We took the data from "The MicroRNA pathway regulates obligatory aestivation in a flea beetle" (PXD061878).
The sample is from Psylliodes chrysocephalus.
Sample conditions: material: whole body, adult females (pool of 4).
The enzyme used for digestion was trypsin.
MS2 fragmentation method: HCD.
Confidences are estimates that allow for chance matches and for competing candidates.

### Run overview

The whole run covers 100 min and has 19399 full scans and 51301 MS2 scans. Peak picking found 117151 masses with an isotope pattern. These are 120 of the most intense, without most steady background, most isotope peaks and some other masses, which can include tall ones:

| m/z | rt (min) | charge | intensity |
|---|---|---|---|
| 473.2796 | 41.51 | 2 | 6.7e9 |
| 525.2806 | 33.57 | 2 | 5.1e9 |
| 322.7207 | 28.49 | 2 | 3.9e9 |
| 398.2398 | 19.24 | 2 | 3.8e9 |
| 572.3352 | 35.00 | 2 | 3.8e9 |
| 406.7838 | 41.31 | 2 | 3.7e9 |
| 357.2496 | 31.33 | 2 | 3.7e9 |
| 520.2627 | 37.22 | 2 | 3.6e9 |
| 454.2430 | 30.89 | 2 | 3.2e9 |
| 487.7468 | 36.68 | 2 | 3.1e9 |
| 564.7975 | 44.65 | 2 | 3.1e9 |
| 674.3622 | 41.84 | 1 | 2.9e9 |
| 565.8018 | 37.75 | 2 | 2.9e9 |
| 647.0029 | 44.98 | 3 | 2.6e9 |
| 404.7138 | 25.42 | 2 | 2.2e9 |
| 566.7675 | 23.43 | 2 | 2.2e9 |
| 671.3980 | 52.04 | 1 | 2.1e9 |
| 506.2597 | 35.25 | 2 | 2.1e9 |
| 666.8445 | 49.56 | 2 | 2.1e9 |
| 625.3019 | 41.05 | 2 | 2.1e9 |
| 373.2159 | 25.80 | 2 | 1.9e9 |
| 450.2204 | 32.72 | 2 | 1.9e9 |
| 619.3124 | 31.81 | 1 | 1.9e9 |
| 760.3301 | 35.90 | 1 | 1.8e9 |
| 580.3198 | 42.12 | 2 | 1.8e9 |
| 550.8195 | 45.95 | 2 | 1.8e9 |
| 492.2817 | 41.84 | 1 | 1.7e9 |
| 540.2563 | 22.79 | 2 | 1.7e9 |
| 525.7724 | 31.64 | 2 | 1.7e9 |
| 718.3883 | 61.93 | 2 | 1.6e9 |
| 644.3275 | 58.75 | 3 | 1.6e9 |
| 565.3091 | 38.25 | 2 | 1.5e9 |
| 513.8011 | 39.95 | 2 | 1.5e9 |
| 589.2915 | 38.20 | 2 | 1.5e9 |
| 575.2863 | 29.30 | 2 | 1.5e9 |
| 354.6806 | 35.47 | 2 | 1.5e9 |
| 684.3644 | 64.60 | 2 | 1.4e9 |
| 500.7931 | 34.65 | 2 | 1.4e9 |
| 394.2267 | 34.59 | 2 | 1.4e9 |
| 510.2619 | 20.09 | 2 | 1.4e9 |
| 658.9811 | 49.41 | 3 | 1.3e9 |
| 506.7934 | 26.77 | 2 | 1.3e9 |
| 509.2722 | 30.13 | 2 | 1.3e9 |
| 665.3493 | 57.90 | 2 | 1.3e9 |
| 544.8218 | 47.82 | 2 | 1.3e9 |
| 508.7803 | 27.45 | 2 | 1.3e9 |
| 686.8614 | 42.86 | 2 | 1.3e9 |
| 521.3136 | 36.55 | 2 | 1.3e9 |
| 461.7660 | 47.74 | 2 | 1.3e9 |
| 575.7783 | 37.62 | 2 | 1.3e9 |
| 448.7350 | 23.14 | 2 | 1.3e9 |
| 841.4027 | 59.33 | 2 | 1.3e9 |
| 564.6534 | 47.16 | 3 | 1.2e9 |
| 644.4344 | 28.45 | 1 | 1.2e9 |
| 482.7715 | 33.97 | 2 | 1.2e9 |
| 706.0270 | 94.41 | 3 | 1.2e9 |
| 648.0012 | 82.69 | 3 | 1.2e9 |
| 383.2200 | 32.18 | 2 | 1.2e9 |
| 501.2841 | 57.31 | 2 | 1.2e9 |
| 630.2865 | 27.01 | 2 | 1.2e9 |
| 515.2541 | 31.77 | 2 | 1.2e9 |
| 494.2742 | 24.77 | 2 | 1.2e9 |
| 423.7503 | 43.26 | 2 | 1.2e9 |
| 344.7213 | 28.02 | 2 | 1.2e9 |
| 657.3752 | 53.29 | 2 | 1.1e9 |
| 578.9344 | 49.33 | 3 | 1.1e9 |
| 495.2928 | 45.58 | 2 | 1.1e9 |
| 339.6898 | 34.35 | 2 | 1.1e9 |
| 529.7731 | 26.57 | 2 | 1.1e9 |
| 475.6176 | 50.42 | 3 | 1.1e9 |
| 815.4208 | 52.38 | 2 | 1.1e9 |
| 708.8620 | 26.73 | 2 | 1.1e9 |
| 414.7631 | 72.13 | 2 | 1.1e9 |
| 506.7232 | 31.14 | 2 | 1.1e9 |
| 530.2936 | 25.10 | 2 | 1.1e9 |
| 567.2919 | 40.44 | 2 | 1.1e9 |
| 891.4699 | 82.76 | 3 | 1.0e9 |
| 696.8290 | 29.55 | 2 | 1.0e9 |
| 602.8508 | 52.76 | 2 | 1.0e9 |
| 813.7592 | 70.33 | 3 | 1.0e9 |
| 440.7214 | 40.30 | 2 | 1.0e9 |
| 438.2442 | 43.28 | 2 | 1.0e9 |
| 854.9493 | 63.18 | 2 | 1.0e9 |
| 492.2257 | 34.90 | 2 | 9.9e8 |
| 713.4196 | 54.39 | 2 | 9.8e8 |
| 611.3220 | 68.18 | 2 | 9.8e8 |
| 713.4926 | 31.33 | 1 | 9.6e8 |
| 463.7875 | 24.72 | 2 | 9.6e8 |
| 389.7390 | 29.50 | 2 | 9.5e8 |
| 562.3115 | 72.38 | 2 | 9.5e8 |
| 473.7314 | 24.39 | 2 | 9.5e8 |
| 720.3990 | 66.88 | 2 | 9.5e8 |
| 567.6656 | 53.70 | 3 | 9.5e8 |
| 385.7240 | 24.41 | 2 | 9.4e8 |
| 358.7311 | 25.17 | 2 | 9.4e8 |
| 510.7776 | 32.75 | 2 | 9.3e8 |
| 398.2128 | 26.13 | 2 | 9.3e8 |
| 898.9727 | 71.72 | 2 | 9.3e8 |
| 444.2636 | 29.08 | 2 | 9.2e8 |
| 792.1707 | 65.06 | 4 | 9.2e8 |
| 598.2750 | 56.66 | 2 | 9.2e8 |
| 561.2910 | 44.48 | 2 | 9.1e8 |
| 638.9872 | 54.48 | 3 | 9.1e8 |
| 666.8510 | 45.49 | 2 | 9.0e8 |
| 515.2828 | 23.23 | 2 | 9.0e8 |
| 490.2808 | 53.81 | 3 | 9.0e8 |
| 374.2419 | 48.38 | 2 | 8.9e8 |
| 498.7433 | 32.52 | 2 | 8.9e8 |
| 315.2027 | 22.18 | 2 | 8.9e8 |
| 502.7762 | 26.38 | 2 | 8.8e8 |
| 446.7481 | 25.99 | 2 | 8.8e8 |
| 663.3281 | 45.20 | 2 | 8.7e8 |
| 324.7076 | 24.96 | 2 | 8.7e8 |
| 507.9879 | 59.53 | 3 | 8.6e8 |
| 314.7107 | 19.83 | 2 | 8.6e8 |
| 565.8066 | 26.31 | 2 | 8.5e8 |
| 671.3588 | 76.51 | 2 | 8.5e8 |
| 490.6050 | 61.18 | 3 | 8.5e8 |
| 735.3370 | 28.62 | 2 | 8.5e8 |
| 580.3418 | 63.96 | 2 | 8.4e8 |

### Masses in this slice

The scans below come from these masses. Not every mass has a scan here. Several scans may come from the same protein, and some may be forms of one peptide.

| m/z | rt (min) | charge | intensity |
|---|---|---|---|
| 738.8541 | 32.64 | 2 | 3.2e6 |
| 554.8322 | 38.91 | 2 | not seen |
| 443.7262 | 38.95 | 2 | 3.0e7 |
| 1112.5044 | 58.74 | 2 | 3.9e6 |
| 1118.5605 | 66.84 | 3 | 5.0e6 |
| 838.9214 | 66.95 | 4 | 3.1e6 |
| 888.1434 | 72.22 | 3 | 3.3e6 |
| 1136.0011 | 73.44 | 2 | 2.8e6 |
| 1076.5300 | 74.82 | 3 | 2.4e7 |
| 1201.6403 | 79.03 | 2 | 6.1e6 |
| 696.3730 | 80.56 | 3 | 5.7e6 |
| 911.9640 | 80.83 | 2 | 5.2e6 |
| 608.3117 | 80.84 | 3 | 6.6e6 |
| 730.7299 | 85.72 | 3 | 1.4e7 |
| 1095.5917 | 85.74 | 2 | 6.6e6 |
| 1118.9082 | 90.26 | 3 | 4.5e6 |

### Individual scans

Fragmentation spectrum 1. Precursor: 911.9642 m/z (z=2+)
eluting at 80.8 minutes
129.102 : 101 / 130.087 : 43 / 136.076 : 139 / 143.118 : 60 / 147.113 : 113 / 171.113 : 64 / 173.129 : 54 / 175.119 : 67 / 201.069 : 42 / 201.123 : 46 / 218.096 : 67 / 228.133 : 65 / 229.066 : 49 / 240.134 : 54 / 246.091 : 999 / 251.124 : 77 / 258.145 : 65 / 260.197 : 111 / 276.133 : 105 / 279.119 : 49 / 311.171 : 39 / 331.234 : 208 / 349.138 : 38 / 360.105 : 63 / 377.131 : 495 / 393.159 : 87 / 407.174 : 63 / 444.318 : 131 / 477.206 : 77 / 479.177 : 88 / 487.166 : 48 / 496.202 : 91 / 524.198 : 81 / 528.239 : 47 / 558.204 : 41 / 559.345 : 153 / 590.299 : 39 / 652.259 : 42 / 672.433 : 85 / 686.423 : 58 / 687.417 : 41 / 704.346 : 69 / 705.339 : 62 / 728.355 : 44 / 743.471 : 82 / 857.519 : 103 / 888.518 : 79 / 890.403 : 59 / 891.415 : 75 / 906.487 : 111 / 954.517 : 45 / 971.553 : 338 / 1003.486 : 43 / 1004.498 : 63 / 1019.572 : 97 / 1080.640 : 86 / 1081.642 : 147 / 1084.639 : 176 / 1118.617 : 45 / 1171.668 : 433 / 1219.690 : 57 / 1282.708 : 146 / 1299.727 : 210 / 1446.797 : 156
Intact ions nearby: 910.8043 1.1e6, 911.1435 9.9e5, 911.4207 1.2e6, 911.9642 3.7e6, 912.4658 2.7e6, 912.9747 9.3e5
Peak labels:
* 246.09 = b2
* 377.13 = b3
* 1171.67 = y11
* 971.55 = y9
* 1299.73 = y12
* 331.23 = y3
* 1084.64 = y10
* 1446.80 = y13
* 559.35 = y5
* 1282.71 = y12-NH3
* 444.32 = y4
* 147.11 = y1
* 260.20 = y2
* 276.13 = internal FQ
* 129.10 = y1-H2O
* 496.20 = a4
* 393.16 = internal NMF
* 672.43 = y6
* 743.47 = y7
* 524.20 = b4
* 218.10 = a2
* 228.13 = internal IN
* 360.11 = b3-NH3
* 407.17 = internal MFQ
* 173.13 = internal SI-CO
* 229.07 = b2-NH3
* 201.12 = internal SI
* 954.52 = y9-NH3
* 130.09 = y1-NH3
* 652.26 = b5
* 349.14 = a3
Possible peptides:
#1 MNMFQSINNALDIALK, probability 0.99

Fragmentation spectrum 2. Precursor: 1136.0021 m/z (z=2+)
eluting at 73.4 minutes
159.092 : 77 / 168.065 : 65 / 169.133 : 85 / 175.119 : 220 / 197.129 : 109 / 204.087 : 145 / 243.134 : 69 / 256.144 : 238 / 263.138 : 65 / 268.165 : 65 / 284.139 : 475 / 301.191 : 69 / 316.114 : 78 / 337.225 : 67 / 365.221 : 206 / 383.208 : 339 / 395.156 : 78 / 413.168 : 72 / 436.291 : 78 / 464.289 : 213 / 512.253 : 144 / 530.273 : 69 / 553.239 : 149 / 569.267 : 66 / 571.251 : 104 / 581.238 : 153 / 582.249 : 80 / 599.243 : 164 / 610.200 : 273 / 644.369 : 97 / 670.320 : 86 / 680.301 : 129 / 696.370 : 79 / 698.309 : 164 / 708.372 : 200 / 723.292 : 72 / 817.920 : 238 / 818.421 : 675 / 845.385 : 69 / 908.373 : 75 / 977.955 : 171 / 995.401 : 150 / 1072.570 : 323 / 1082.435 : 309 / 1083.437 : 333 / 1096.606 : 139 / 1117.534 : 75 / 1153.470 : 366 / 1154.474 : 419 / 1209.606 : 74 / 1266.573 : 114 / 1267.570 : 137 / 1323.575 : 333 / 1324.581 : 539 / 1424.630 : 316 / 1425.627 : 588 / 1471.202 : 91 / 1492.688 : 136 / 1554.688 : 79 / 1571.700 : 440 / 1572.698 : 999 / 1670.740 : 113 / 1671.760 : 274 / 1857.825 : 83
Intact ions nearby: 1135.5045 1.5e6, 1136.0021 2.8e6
Peak labels:
* 1572.70 = y14 iso1
* 1425.63 = y13 iso1
* 1324.58 = y12 iso1
* 1571.70 = y14
* 1154.47 = y10 iso1
* 1153.47 = y10
* 383.21 = internal PWV
* 1083.44 = y9 iso1
* 1323.58 = y12
* 1424.63 = y13
* 1082.44 = y9
* 610.20 = y4
* 175.12 = y1
* 698.31 = b6
* 599.24 = b5
* 581.24 = b5-H2O
* 995.40 = y8
* 1267.57 = y11 iso1
* 680.30 = b6-H2O
* 1266.57 = y11
* 1670.74 = y15
* 571.25 = a5
* 670.32 = a6
* 1554.69 = y14-NH3
* 395.16 = b4-H2O
* 316.11 = b3
* 159.09 = imm(W)
* 908.37 = y7
* 723.29 = y5
* 413.17 = b4
* 530.27 = internal PWVF
* 845.39 = b7
Possible peptides:
#1 EDAPWVFTGLASSNAIC[+57.0215]C[+57.0215]DR with an M+2 precursor, probability 0.99

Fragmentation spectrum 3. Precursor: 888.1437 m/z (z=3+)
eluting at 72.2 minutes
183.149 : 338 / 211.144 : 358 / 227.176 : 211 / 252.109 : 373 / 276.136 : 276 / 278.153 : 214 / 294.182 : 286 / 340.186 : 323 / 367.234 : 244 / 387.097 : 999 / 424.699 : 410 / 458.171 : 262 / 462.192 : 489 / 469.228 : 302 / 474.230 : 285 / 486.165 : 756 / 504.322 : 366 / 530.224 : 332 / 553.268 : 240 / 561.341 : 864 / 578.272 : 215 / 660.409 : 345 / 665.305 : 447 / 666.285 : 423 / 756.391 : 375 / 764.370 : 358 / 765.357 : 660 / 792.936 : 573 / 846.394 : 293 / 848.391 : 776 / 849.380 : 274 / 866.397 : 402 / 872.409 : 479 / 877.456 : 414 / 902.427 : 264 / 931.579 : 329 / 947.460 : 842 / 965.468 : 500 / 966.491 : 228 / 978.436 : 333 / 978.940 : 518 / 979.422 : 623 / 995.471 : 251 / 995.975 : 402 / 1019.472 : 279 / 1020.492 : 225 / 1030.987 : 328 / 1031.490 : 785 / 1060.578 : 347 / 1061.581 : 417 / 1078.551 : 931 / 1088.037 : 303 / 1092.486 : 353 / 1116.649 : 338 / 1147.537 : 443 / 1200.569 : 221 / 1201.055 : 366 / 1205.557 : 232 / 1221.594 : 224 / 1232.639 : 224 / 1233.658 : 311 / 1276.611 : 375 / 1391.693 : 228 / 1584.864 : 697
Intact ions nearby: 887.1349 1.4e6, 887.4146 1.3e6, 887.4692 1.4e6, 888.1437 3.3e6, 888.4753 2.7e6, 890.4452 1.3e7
Peak labels: nothing assigned
Possible peptides: unassigned

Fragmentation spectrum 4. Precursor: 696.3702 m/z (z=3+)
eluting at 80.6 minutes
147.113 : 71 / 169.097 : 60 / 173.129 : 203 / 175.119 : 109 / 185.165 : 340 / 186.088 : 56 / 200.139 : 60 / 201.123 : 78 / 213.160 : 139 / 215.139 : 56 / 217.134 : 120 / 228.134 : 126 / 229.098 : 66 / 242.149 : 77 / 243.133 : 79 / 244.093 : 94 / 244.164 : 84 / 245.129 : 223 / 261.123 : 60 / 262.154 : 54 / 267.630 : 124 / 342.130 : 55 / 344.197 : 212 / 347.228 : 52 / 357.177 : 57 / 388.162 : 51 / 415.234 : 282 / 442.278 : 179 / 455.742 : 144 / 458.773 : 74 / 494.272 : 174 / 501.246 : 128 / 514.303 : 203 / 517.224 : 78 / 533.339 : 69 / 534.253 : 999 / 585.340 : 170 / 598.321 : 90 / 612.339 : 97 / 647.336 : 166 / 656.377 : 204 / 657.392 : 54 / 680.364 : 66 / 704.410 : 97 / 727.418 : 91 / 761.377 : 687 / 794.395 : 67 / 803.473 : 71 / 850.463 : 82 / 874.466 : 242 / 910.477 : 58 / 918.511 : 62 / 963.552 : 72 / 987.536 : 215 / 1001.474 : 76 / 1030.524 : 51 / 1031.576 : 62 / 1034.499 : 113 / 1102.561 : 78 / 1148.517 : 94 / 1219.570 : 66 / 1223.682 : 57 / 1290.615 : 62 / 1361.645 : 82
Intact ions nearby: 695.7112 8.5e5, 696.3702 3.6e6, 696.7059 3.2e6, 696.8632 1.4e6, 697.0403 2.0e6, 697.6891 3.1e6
Peak labels:
* 534.25 = y4
* 761.38 = y6
* 185.17 = a2
* 415.23 = internal PFVA
* 874.47 = y7
* 344.20 = internal VPF
* 514.30 = internal PFVAV
* 585.34 = internal PFVAVA
* 647.34 = y5
* 213.16 = b2
* 501.25 = internal C[+57.0215]INI
* 267.63 = y4²⁺
* 1034.50 = y8
* 175.12 = y1
* 1361.65 = y12
* 517.22 = y4-NH3
* 242.15 = internal AVA
* 1219.57 = y10
* 1290.62 = y11
* 388.16 = internal NC[+57.0215]I
Possible peptides:
#1 LVPFVAVAAANC[+57.0215]INIPMMR, probability 0.99

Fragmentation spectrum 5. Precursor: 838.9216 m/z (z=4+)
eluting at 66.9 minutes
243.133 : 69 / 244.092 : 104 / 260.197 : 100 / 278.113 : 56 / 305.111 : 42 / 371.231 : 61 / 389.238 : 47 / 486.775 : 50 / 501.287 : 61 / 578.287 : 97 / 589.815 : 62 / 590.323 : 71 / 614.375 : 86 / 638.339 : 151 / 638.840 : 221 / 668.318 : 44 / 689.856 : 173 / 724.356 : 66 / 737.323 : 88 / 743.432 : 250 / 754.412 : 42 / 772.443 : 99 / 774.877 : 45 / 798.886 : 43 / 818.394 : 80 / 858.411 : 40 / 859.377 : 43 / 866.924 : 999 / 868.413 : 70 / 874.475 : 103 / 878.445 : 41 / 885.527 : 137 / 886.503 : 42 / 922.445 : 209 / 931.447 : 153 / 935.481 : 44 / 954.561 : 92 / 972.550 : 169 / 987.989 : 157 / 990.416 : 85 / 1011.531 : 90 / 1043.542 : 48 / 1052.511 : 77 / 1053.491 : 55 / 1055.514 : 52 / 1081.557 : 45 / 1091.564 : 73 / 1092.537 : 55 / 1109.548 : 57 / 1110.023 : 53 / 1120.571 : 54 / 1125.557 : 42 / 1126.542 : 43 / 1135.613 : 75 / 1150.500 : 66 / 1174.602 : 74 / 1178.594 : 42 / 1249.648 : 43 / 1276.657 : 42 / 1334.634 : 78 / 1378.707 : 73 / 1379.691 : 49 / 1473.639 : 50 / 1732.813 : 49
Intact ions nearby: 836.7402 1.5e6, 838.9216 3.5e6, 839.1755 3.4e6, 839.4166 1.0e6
Peak labels:
* 866.92 = y15²⁺
* 743.43 = y7
* 922.45 = y16-H2O²⁺
* 689.86 = b12²⁺
* 972.55 = b9
* 987.99 = y17²⁺
* 931.45 = y16²⁺
* 885.53 = b8
* 244.09 = internal NE
* 874.48 = y8
* 260.20 = y2
* 772.44 = b7
* 578.29 = y15³⁺
* 954.56 = b9-H2O
* 1011.53 = y9
* 614.38 = b5
* 818.39 = y14²⁺
* 1334.63 = y11
* 1052.51 = y18²⁺
* 1135.61 = b10
* 1174.60 = y10
* 1378.71 = b12
* 243.13 = internal EL
* 724.36 = y12²⁺
* 501.29 = b4
* 371.23 = y3-H2O
* 1109.55 = y19²⁺
* 278.11 = internal YN
* 486.78 = b9²⁺
* 1732.81 = y15
* 389.24 = y3
* 774.88 = y13²⁺
* 1249.65 = b11
* 858.41 = y15-NH3²⁺
Possible peptides:
#1 KVC[+57.0215]ILGTLSYNELEPSTLC[+57.0215]YHMPSGIEIK, probability 0.99

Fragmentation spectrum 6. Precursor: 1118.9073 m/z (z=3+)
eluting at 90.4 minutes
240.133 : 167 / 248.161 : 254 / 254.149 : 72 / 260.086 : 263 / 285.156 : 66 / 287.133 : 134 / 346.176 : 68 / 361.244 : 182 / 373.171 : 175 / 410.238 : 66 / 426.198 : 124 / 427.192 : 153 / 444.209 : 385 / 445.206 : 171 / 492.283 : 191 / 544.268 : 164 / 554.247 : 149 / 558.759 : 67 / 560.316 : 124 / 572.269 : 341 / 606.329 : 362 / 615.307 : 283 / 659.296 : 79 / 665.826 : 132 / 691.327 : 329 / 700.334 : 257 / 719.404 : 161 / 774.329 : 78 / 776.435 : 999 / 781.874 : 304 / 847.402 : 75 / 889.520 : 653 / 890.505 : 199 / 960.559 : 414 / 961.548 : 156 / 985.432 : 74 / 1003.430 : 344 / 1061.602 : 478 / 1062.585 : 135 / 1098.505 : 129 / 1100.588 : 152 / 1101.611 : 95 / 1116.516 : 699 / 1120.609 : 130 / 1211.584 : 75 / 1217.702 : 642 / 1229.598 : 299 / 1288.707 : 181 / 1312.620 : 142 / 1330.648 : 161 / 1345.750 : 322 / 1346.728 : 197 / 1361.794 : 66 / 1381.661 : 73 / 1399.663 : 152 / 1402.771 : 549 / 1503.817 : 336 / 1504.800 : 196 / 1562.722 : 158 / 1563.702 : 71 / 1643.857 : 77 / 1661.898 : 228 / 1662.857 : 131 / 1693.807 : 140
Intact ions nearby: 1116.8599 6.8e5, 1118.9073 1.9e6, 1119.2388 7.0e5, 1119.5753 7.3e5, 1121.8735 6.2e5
Peak labels:
* 776.44 = y7
* 1116.52 = b11
* 889.52 = y8
* 1217.70 = y12
* 1402.77 = y15
* 1061.60 = y10
* 960.56 = y9
* 444.21 = b5
* 606.33 = y5
* 1003.43 = b10
* 572.27 = b6
* 1503.82 = y16
* 1345.75 = y14
* 1229.60 = b12
* 260.09 = b3
* 248.16 = y2
* 1661.90 = y18
* 492.28 = y4
* 361.24 = y3
* 1288.71 = y13
* 373.17 = b4
* 719.40 = y6
* 1330.65 = b13
* 1562.72 = b15-H2O
* 1399.66 = b14-H2O
* 554.25 = b6-H2O
* 1312.62 = b13-H2O
* 1693.81 = b16
* 287.13 = internal AQS
* 1098.51 = b11-H2O
* 426.20 = b5-H2O
* 1101.61 = y11-NH3
* 659.30 = b7
* 774.33 = b8
* 1643.86 = y18-H2O
* 1211.58 = b12-H2O
* 985.43 = b10-H2O
* 1563.70 = b15-NH3
* 346.18 = internal MLT
* 285.16 = internal GLN
Possible peptides:
#1 SGDLAQSDTQILTSYISATGGAVGTALGLNMLTK, probability 0.98

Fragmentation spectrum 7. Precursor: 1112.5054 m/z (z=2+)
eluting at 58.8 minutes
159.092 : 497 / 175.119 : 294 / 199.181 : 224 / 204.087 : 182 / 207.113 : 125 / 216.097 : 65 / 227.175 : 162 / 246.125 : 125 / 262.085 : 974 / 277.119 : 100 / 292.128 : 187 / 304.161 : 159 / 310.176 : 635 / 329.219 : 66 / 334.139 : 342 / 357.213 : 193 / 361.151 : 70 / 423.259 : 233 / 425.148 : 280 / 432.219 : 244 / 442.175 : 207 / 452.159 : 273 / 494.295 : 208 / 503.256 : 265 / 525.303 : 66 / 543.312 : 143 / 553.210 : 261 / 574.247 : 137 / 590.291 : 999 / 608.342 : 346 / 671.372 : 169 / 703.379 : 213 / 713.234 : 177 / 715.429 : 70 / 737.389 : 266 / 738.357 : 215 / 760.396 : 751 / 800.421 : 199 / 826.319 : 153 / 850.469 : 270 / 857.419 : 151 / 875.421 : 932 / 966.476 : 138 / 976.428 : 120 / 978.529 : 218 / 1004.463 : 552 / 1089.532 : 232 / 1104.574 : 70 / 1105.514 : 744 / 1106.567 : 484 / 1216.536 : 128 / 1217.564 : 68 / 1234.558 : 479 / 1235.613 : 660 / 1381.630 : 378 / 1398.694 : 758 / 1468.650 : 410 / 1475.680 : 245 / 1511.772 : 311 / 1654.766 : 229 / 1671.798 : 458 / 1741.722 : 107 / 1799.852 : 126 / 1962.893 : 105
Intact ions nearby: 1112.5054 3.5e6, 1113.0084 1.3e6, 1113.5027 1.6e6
Peak labels:
* 262.09 = b2
* 1398.69 = y11
* 1235.61 = y10
* 310.18 = y2
* 1106.57 = y9
* 1671.80 = y13
* 608.34 = y5
* 1511.77 = y12
* 425.15 = b3
* 452.16 = internal C[+57.0215]YQ
* 850.47 = y7
* 737.39 = y6
* 553.21 = b4
* 423.26 = y3
* 1654.77 = y13-NH3
* 978.53 = y8
* 494.30 = y4
* 713.23 = b5
* 826.32 = b6
* 1799.85 = y14
* 1962.89 = y15
Possible peptides:
#1 TC[+57.0215]YQC[+57.0215]LYEQQLENAIYK, probability 0.99

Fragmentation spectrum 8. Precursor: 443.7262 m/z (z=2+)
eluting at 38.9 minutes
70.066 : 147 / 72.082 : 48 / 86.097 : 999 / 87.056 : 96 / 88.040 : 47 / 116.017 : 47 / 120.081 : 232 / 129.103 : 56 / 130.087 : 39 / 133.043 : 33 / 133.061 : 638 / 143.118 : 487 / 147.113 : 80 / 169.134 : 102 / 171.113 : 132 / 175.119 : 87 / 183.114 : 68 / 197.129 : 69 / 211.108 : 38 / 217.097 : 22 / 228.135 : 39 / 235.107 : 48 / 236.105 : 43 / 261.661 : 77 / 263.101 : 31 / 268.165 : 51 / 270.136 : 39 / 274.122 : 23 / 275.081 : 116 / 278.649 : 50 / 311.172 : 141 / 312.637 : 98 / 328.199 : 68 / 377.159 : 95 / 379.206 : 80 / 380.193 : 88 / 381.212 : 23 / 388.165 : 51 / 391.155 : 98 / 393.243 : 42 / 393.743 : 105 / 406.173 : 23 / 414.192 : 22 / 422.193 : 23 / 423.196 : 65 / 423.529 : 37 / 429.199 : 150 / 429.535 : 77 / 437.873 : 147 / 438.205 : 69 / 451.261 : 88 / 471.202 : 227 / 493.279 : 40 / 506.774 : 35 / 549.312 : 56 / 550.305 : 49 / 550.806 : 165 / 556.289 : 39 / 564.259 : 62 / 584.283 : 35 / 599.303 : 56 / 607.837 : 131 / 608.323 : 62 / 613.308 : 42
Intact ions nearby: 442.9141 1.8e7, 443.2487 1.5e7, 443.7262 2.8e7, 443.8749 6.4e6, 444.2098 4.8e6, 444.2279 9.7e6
Peak labels: nothing assigned
Possible peptides: none found

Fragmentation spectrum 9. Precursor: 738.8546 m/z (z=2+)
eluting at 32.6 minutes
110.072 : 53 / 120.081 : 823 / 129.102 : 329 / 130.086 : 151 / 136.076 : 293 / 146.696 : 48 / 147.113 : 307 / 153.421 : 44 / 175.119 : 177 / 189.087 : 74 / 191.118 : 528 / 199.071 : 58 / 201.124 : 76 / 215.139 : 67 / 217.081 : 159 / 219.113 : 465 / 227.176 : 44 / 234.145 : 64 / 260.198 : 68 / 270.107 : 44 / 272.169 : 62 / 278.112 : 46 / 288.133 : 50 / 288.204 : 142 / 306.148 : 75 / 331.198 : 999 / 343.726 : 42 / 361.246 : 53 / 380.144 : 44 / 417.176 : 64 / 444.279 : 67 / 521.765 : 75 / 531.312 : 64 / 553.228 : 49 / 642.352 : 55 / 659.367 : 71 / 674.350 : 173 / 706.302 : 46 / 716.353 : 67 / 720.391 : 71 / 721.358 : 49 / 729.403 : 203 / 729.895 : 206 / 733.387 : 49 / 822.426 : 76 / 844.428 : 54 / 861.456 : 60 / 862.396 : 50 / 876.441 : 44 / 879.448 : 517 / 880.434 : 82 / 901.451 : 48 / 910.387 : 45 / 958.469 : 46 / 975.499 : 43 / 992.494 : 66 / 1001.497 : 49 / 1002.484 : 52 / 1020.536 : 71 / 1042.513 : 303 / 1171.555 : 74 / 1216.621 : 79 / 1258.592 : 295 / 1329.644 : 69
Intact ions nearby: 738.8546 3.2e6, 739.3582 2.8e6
Peak labels:
* 331.20 = y3
* 120.08 = imm(F)
* 191.12 = a2
* 879.45 = y8
* 219.11 = b2
* 129.10 = y1-H2O
* 147.11 = y1
* 1042.51 = y9
* 1258.59 = y11
* 136.08 = imm(Y)
* 217.08 = internal SE
* 130.09 = y1-NH3
* 201.12 = internal SL
* 822.43 = y7
* 306.15 = b3
* 521.77 = y9²⁺
* 1171.56 = y10
* 189.09 = internal SE-CO
* 659.37 = y6
* 1329.64 = y12
* 444.28 = y4
* 234.15 = y2
* 531.31 = y5
* 417.18 = b4-H2O
* 861.46 = y8-H2O
* 199.07 = internal SE-H2O
* 642.35 = y6-NH3
* 288.13 = b3-H2O
* 380.14 = internal SEY
Possible peptides:
#1 FASEYGYQSLPSK, probability 0.99

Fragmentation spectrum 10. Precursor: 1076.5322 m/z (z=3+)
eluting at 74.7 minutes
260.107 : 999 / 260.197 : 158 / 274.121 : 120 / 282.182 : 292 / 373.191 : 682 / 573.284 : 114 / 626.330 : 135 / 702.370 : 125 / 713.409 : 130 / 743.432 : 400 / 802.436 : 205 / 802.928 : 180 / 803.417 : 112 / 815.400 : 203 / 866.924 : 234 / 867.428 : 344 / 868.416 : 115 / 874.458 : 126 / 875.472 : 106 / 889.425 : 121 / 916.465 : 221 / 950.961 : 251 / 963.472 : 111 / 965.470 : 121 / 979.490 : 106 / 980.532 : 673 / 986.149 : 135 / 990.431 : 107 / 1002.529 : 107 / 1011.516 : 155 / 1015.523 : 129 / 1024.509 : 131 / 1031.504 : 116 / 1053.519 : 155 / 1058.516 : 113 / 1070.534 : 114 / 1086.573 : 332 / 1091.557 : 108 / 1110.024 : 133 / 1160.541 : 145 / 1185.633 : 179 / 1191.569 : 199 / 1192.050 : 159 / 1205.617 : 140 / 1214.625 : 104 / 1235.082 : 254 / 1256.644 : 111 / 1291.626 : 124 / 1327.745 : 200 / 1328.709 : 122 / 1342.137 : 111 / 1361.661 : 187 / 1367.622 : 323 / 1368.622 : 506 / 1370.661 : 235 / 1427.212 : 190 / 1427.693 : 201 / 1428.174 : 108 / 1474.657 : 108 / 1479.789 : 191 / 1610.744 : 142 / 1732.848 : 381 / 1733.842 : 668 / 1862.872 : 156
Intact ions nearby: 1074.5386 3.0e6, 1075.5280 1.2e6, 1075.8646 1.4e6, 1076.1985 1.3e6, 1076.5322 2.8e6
Peak labels:
* 260.11 = b2
* 373.19 = b3
* 1733.84 = y15 iso1
* 743.43 = y7
* 1732.85 = y15
* 867.43 = y15²⁺ iso1
* 1235.08 = y21²⁺
* 1370.66 = y24²⁺
* 866.92 = y15²⁺
* 1191.57 = y20²⁺
* 1427.21 = y25²⁺
* 1361.66 = y24-H2O²⁺
* 260.20 = y2
* 1011.52 = y9
* 626.33 = b6-H2O
* 1110.02 = y19²⁺
* 1291.63 = y22²⁺
* 1342.14 = y23²⁺
* 979.49 = y17-NH3²⁺
Possible peptides:
#1 VC[+57.0215]ILGTLSYN[+0.9840]ELEPSTLC[+57.0215]YHMPSGIEIK with an M+2 precursor, probability 0.90

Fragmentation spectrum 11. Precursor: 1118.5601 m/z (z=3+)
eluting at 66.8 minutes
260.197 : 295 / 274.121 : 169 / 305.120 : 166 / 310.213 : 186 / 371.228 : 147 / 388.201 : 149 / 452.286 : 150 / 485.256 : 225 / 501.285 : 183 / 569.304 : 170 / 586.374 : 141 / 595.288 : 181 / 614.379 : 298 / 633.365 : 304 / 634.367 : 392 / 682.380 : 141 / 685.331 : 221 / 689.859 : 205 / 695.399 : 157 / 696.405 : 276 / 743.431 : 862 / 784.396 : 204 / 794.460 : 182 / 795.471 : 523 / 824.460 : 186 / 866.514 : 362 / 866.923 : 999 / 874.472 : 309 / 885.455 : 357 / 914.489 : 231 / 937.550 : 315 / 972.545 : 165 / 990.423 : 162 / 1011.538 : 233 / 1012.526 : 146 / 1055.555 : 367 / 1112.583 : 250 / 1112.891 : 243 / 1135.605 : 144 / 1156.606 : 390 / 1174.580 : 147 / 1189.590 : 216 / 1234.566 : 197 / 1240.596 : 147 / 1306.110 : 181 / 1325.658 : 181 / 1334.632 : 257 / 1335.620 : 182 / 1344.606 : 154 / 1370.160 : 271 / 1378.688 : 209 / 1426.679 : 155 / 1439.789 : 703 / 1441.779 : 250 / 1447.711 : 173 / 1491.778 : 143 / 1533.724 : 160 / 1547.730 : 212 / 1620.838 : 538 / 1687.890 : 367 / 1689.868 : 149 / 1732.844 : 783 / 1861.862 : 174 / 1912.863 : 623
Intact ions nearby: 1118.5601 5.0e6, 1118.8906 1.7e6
Peak labels:
* 866.92 = y15²⁺
* 743.43 = y7
* 1732.84 = y15
* 1620.84 = b14
* 874.47 = y8
* 614.38 = b5
* 260.20 = y2
* 1370.16 = y24²⁺
* 1334.63 = y11
* 1011.54 = y9
* 1378.69 = b12
* 689.86 = b12²⁺
* 1234.57 = y21²⁺
* 501.29 = b4
* 1861.86 = y16
* 1447.71 = y12
* 274.12 = internal C[+57.0215]I
* 972.55 = b9
* 1426.68 = y25²⁺
* 388.20 = b3
* 371.23 = y3-H2O
* 1174.58 = y10
* 1135.61 = b10
* 1491.78 = b13
* 586.37 = a5
Possible peptides:
#1 KVC[+57.0215]ILGTLSYNELEPSTLC[+57.0215]YHMPSGIEIK with an M+1 precursor, probability 0.99

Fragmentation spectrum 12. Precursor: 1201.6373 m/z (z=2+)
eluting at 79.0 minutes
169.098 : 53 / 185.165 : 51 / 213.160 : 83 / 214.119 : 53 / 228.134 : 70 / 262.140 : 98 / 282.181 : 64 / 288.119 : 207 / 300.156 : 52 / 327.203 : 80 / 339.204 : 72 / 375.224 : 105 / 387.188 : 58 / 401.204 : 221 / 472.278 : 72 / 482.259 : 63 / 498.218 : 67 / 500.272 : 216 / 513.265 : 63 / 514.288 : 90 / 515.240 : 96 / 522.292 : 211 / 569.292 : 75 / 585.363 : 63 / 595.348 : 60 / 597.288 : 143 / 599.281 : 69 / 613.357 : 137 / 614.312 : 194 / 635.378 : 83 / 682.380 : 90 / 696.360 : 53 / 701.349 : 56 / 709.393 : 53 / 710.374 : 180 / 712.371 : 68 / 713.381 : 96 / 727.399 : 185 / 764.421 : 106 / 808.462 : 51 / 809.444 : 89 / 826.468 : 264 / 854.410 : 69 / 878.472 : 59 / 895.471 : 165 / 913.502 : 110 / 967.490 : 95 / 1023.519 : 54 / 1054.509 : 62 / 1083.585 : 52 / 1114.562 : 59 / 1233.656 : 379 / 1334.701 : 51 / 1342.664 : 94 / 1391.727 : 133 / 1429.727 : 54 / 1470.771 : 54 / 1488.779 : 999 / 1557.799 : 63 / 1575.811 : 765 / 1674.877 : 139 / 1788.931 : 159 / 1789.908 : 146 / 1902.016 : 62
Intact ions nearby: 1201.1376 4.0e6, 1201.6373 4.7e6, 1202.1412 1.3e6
Peak labels:
* 1488.78 = y13
* 1575.81 = y14
* 1233.66 = y10
* 826.47 = b8
* 401.20 = internal TGEL
* 500.27 = b5
* 522.29 = y4
* 288.12 = internal TGE
* 727.40 = b7
* 710.37 = b7-NH3
* 1788.93 = y16
* 1674.88 = y15
* 613.36 = b6
* 1391.73 = y12
* 913.50 = b9
* 764.42 = y6
* 375.22 = y3
* 262.14 = y2
* 809.44 = b8-NH3
* 213.16 = b2
* 635.38 = y5
* 327.20 = internal LNV
* 339.20 = internal PLQ
* 472.28 = a5
* 228.13 = internal LN
* 712.37 = internal PLQMEI
* 1557.80 = y14-H2O
* 585.36 = a6
* 482.26 = b5-H2O
* 1902.02 = y17
* 595.35 = b6-H2O
* 387.19 = internal VTGE
* 1023.52 = y8
* 1470.77 = y13-H2O
* 709.39 = b7-H2O
* 696.36 = y12²⁺
* 214.12 = internal NV
* 300.16 = internal GEL
* 185.17 = a2
* 1334.70 = y11
* 808.46 = b8-H2O
Possible peptides:
#1 LVTGELNVSPGTPLQMEIFLDK with an M+1 precursor, probability 0.99

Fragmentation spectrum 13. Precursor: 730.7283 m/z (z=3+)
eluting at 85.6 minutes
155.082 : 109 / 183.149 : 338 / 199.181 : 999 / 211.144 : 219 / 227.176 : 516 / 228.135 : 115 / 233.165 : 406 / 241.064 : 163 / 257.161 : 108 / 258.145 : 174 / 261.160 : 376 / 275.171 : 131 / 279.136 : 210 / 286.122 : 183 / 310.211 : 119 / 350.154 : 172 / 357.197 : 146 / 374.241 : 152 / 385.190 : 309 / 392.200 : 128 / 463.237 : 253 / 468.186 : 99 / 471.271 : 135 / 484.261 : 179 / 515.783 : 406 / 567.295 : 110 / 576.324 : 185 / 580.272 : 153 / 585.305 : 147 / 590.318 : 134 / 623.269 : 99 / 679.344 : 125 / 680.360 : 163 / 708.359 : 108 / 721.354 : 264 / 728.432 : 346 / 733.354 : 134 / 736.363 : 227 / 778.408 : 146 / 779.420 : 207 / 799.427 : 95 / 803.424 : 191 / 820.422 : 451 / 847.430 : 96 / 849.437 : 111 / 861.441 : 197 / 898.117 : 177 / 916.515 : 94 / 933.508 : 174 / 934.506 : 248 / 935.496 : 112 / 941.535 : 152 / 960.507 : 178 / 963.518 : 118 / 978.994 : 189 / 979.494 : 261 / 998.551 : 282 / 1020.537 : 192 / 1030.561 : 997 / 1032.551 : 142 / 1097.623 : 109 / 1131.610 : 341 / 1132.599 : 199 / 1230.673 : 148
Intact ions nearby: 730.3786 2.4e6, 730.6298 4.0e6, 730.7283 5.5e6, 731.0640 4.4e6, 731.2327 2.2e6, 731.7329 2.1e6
Peak labels:
* 1030.56 = y9
* 820.42 = y7
* 233.17 = a2
* 515.78 = y9²⁺
* 261.16 = b2
* 1131.61 = y10
* 385.19 = internal PGMV
* 721.35 = y6
* 463.24 = b4
* 861.44 = b8
* 576.32 = b5
* 286.12 = internal PGM
* 484.26 = internal PGMVV
* 960.51 = b9
* 933.51 = y8
* 258.15 = y2-H2O
* 350.15 = internal FMA
* 1230.67 = y11
* 585.31 = internal PGMVVT
* 590.32 = y5
* 392.20 = b3
* 310.21 = internal PIV
* 799.43 = y15-NH3²⁺
Possible peptides:
#1 IFMALPGMVVTPIVMNSLEK, probability 0.99

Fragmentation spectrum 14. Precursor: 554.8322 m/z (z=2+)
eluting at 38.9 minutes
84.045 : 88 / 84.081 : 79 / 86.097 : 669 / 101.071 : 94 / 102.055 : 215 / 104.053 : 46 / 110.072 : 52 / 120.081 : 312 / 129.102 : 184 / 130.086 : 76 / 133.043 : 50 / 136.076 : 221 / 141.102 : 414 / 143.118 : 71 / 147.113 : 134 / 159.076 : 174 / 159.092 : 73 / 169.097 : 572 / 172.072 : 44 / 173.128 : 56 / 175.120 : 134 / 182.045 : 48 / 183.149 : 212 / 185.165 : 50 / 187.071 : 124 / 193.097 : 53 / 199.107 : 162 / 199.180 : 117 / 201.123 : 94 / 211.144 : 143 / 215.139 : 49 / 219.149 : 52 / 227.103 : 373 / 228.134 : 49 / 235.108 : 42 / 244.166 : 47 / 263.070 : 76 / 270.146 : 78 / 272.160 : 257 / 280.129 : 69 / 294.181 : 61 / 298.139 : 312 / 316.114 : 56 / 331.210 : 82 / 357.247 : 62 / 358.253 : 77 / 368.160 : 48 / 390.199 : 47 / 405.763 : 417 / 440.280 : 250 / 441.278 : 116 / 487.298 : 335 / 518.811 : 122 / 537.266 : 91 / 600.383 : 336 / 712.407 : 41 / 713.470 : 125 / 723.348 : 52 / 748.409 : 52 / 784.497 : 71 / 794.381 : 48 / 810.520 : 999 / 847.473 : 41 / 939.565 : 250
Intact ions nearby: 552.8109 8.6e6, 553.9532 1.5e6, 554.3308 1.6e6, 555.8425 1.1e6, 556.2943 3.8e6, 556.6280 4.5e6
Peak labels:
* 810.52 = y8
* 86.10 = imm(L/I)
* 169.10 = b2
* 405.76 = y8²⁺
* 141.10 = a2
* 227.10 = internal PE
* 600.38 = y6
* 487.30 = y5
* 298.14 = b3
* 939.57 = y9
* 102.06 = imm(E)
* 183.15 = internal PI-CO
* 199.11 = internal PE-CO
* 211.14 = internal PI
* 175.12 = y1
* 713.47 = y7
* 518.81 = y10²⁺
* 84.05 = imm(E-H2O)
* 331.21 = y3
* 270.15 = a3
* 280.13 = b3-H2O
Possible peptides:
#1 APEPILGVGVR with an M+1 precursor, probability 0.99

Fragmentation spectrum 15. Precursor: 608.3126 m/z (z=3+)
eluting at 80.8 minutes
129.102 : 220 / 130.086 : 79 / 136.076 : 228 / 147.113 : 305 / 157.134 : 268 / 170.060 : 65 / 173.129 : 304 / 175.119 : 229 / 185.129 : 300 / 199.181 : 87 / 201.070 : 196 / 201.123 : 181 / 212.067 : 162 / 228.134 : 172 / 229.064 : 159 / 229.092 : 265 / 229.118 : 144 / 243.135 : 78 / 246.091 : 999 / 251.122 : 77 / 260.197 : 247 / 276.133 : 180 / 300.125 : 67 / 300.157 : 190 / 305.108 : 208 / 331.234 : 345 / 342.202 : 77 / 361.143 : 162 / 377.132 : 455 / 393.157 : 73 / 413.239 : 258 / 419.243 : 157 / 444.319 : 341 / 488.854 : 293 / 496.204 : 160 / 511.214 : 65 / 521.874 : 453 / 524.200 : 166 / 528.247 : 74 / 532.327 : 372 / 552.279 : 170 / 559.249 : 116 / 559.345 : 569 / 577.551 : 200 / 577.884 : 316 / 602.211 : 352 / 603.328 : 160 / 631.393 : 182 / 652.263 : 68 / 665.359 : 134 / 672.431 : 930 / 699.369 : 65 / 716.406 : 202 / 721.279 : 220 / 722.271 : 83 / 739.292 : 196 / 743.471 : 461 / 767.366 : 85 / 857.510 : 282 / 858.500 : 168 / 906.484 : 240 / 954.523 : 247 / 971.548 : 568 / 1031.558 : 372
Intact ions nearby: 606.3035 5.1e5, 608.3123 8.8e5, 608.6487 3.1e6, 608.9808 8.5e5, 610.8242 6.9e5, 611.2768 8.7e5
Same neutral mass as scan 1, at another charge and at about the same time. Recurring here: that scan's y1, y2, y3, y4, y5, y6, y7 and y9.
Peak labels:
* 246.09 = b2
* 672.43 = y6
* 559.35 = y5
* 971.55 = y9
* 743.47 = y7
* 377.13 = b3
* 331.23 = y3
* 444.32 = y4
* 147.11 = y1
* 173.13 = internal SI-CO
* 185.13 = internal AL
* 857.51 = y8
* 157.13 = internal AL-CO
* 229.09 = internal NN
* 413.24 = internal ALDI
* 260.20 = y2
* 954.52 = y9-NH3
* 721.28 = b6-H2O
* 129.10 = y1-H2O
* 739.29 = b6
* 300.16 = internal ALD
* 201.12 = internal SI
* 276.13 = internal FQ
* 228.13 = internal IN
* 524.20 = b4
* 496.20 = a4
* 229.06 = b2-NH3
* 229.12 = internal LD
* 722.27 = b6-NH3
* 130.09 = y1-NH3
* 342.20 = internal LDI
* 393.16 = internal NMF
* 652.26 = b5
Possible peptides:
#1 MNMFQSINNALDIALK, probability 0.99

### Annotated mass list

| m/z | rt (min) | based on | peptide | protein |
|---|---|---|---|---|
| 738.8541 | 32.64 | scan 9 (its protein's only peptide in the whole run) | FASEYGYQSLPSK | beta-mannosidase (A0A9P0G653) (rests on one peptide) |
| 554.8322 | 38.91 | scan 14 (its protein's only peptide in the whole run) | APEPILGVGVR with an M+1 precursor | ZP domain-containing protein (A0A9P0GLX8) (rests on one peptide) |
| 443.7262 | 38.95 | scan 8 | unknown | - |
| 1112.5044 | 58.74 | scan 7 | TC[+57.0215]YQC[+57.0215]LYEQQLENAIYK | Uncharacterized protein (A0A9P0CDQ3) |
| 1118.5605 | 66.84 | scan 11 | KVC[+57.0215]ILGTLSYNELEPSTLC[+57.0215]YHMPSGIEIK with an M+1 precursor | Uncharacterized protein (A0A9P0CDQ3) |
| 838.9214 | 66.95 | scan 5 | KVC[+57.0215]ILGTLSYNELEPSTLC[+57.0215]YHMPSGIEIK | Uncharacterized protein (A0A9P0CDQ3) |
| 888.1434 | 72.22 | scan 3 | unknown | - |
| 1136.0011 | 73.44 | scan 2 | EDAPWVFTGLASSNAIC[+57.0215]C[+57.0215]DR with an M+2 precursor | Uncharacterized protein (A0A9P0CDQ3) |
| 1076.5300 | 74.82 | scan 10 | VC[+57.0215]ILGTLSYN[+0.9840]ELEPSTLC[+57.0215]YHMPSGIEIK with an M+2 precursor | Uncharacterized protein (A0A9P0CDQ3) |
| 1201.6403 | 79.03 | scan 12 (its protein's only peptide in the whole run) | LVTGELNVSPGTPLQMEIFLDK with an M+1 precursor | ZP domain-containing protein (A0A9P0GLX8) (rests on one peptide) |
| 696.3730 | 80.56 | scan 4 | LVPFVAVAAANC[+57.0215]INIPMMR | Sidoreflexin (A0A9P0CI27) |
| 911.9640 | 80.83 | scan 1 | MNMFQSINNALDIALK | 2-oxoisovalerate dehydrogenase subunit beta, mitochondrial (A0A9P0GHX0) |
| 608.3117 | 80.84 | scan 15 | MNMFQSINNALDIALK | 2-oxoisovalerate dehydrogenase subunit beta, mitochondrial (A0A9P0GHX0) |
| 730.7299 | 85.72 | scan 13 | IFMALPGMVVTPIVMNSLEK | Sidoreflexin (A0A9P0CI27) |
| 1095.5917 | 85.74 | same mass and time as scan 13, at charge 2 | IFMALPGMVVTPIVMNSLEK | Sidoreflexin (A0A9P0CI27) |
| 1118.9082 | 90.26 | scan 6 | SGDLAQSDTQILTSYISATGGAVGTALGLNMLTK | Sidoreflexin (A0A9P0CI27) |

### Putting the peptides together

- Scans 2, 5, 7, 10 and 11: 4 peptides of Uncharacterized protein (PSYICH_LOCUS1203, A0A9P0CDQ3). These scans cover residues 99-115, 188-216 and 226-245 of its 253 residues.
- Scans 4, 6 and 13: 3 peptides of Sidoreflexin (PSYICH_LOCUS658, A0A9P0CI27). These scans cover residues 139-172, 181-199 and 236-255 of its 325 residues.
- Scans 12 and 14: 2 peptides of ZP domain-containing protein (PSYICH_LOCUS14046, A0A9P0GLX8). These scans cover residues 157-167 and 172-193 of its 392 residues.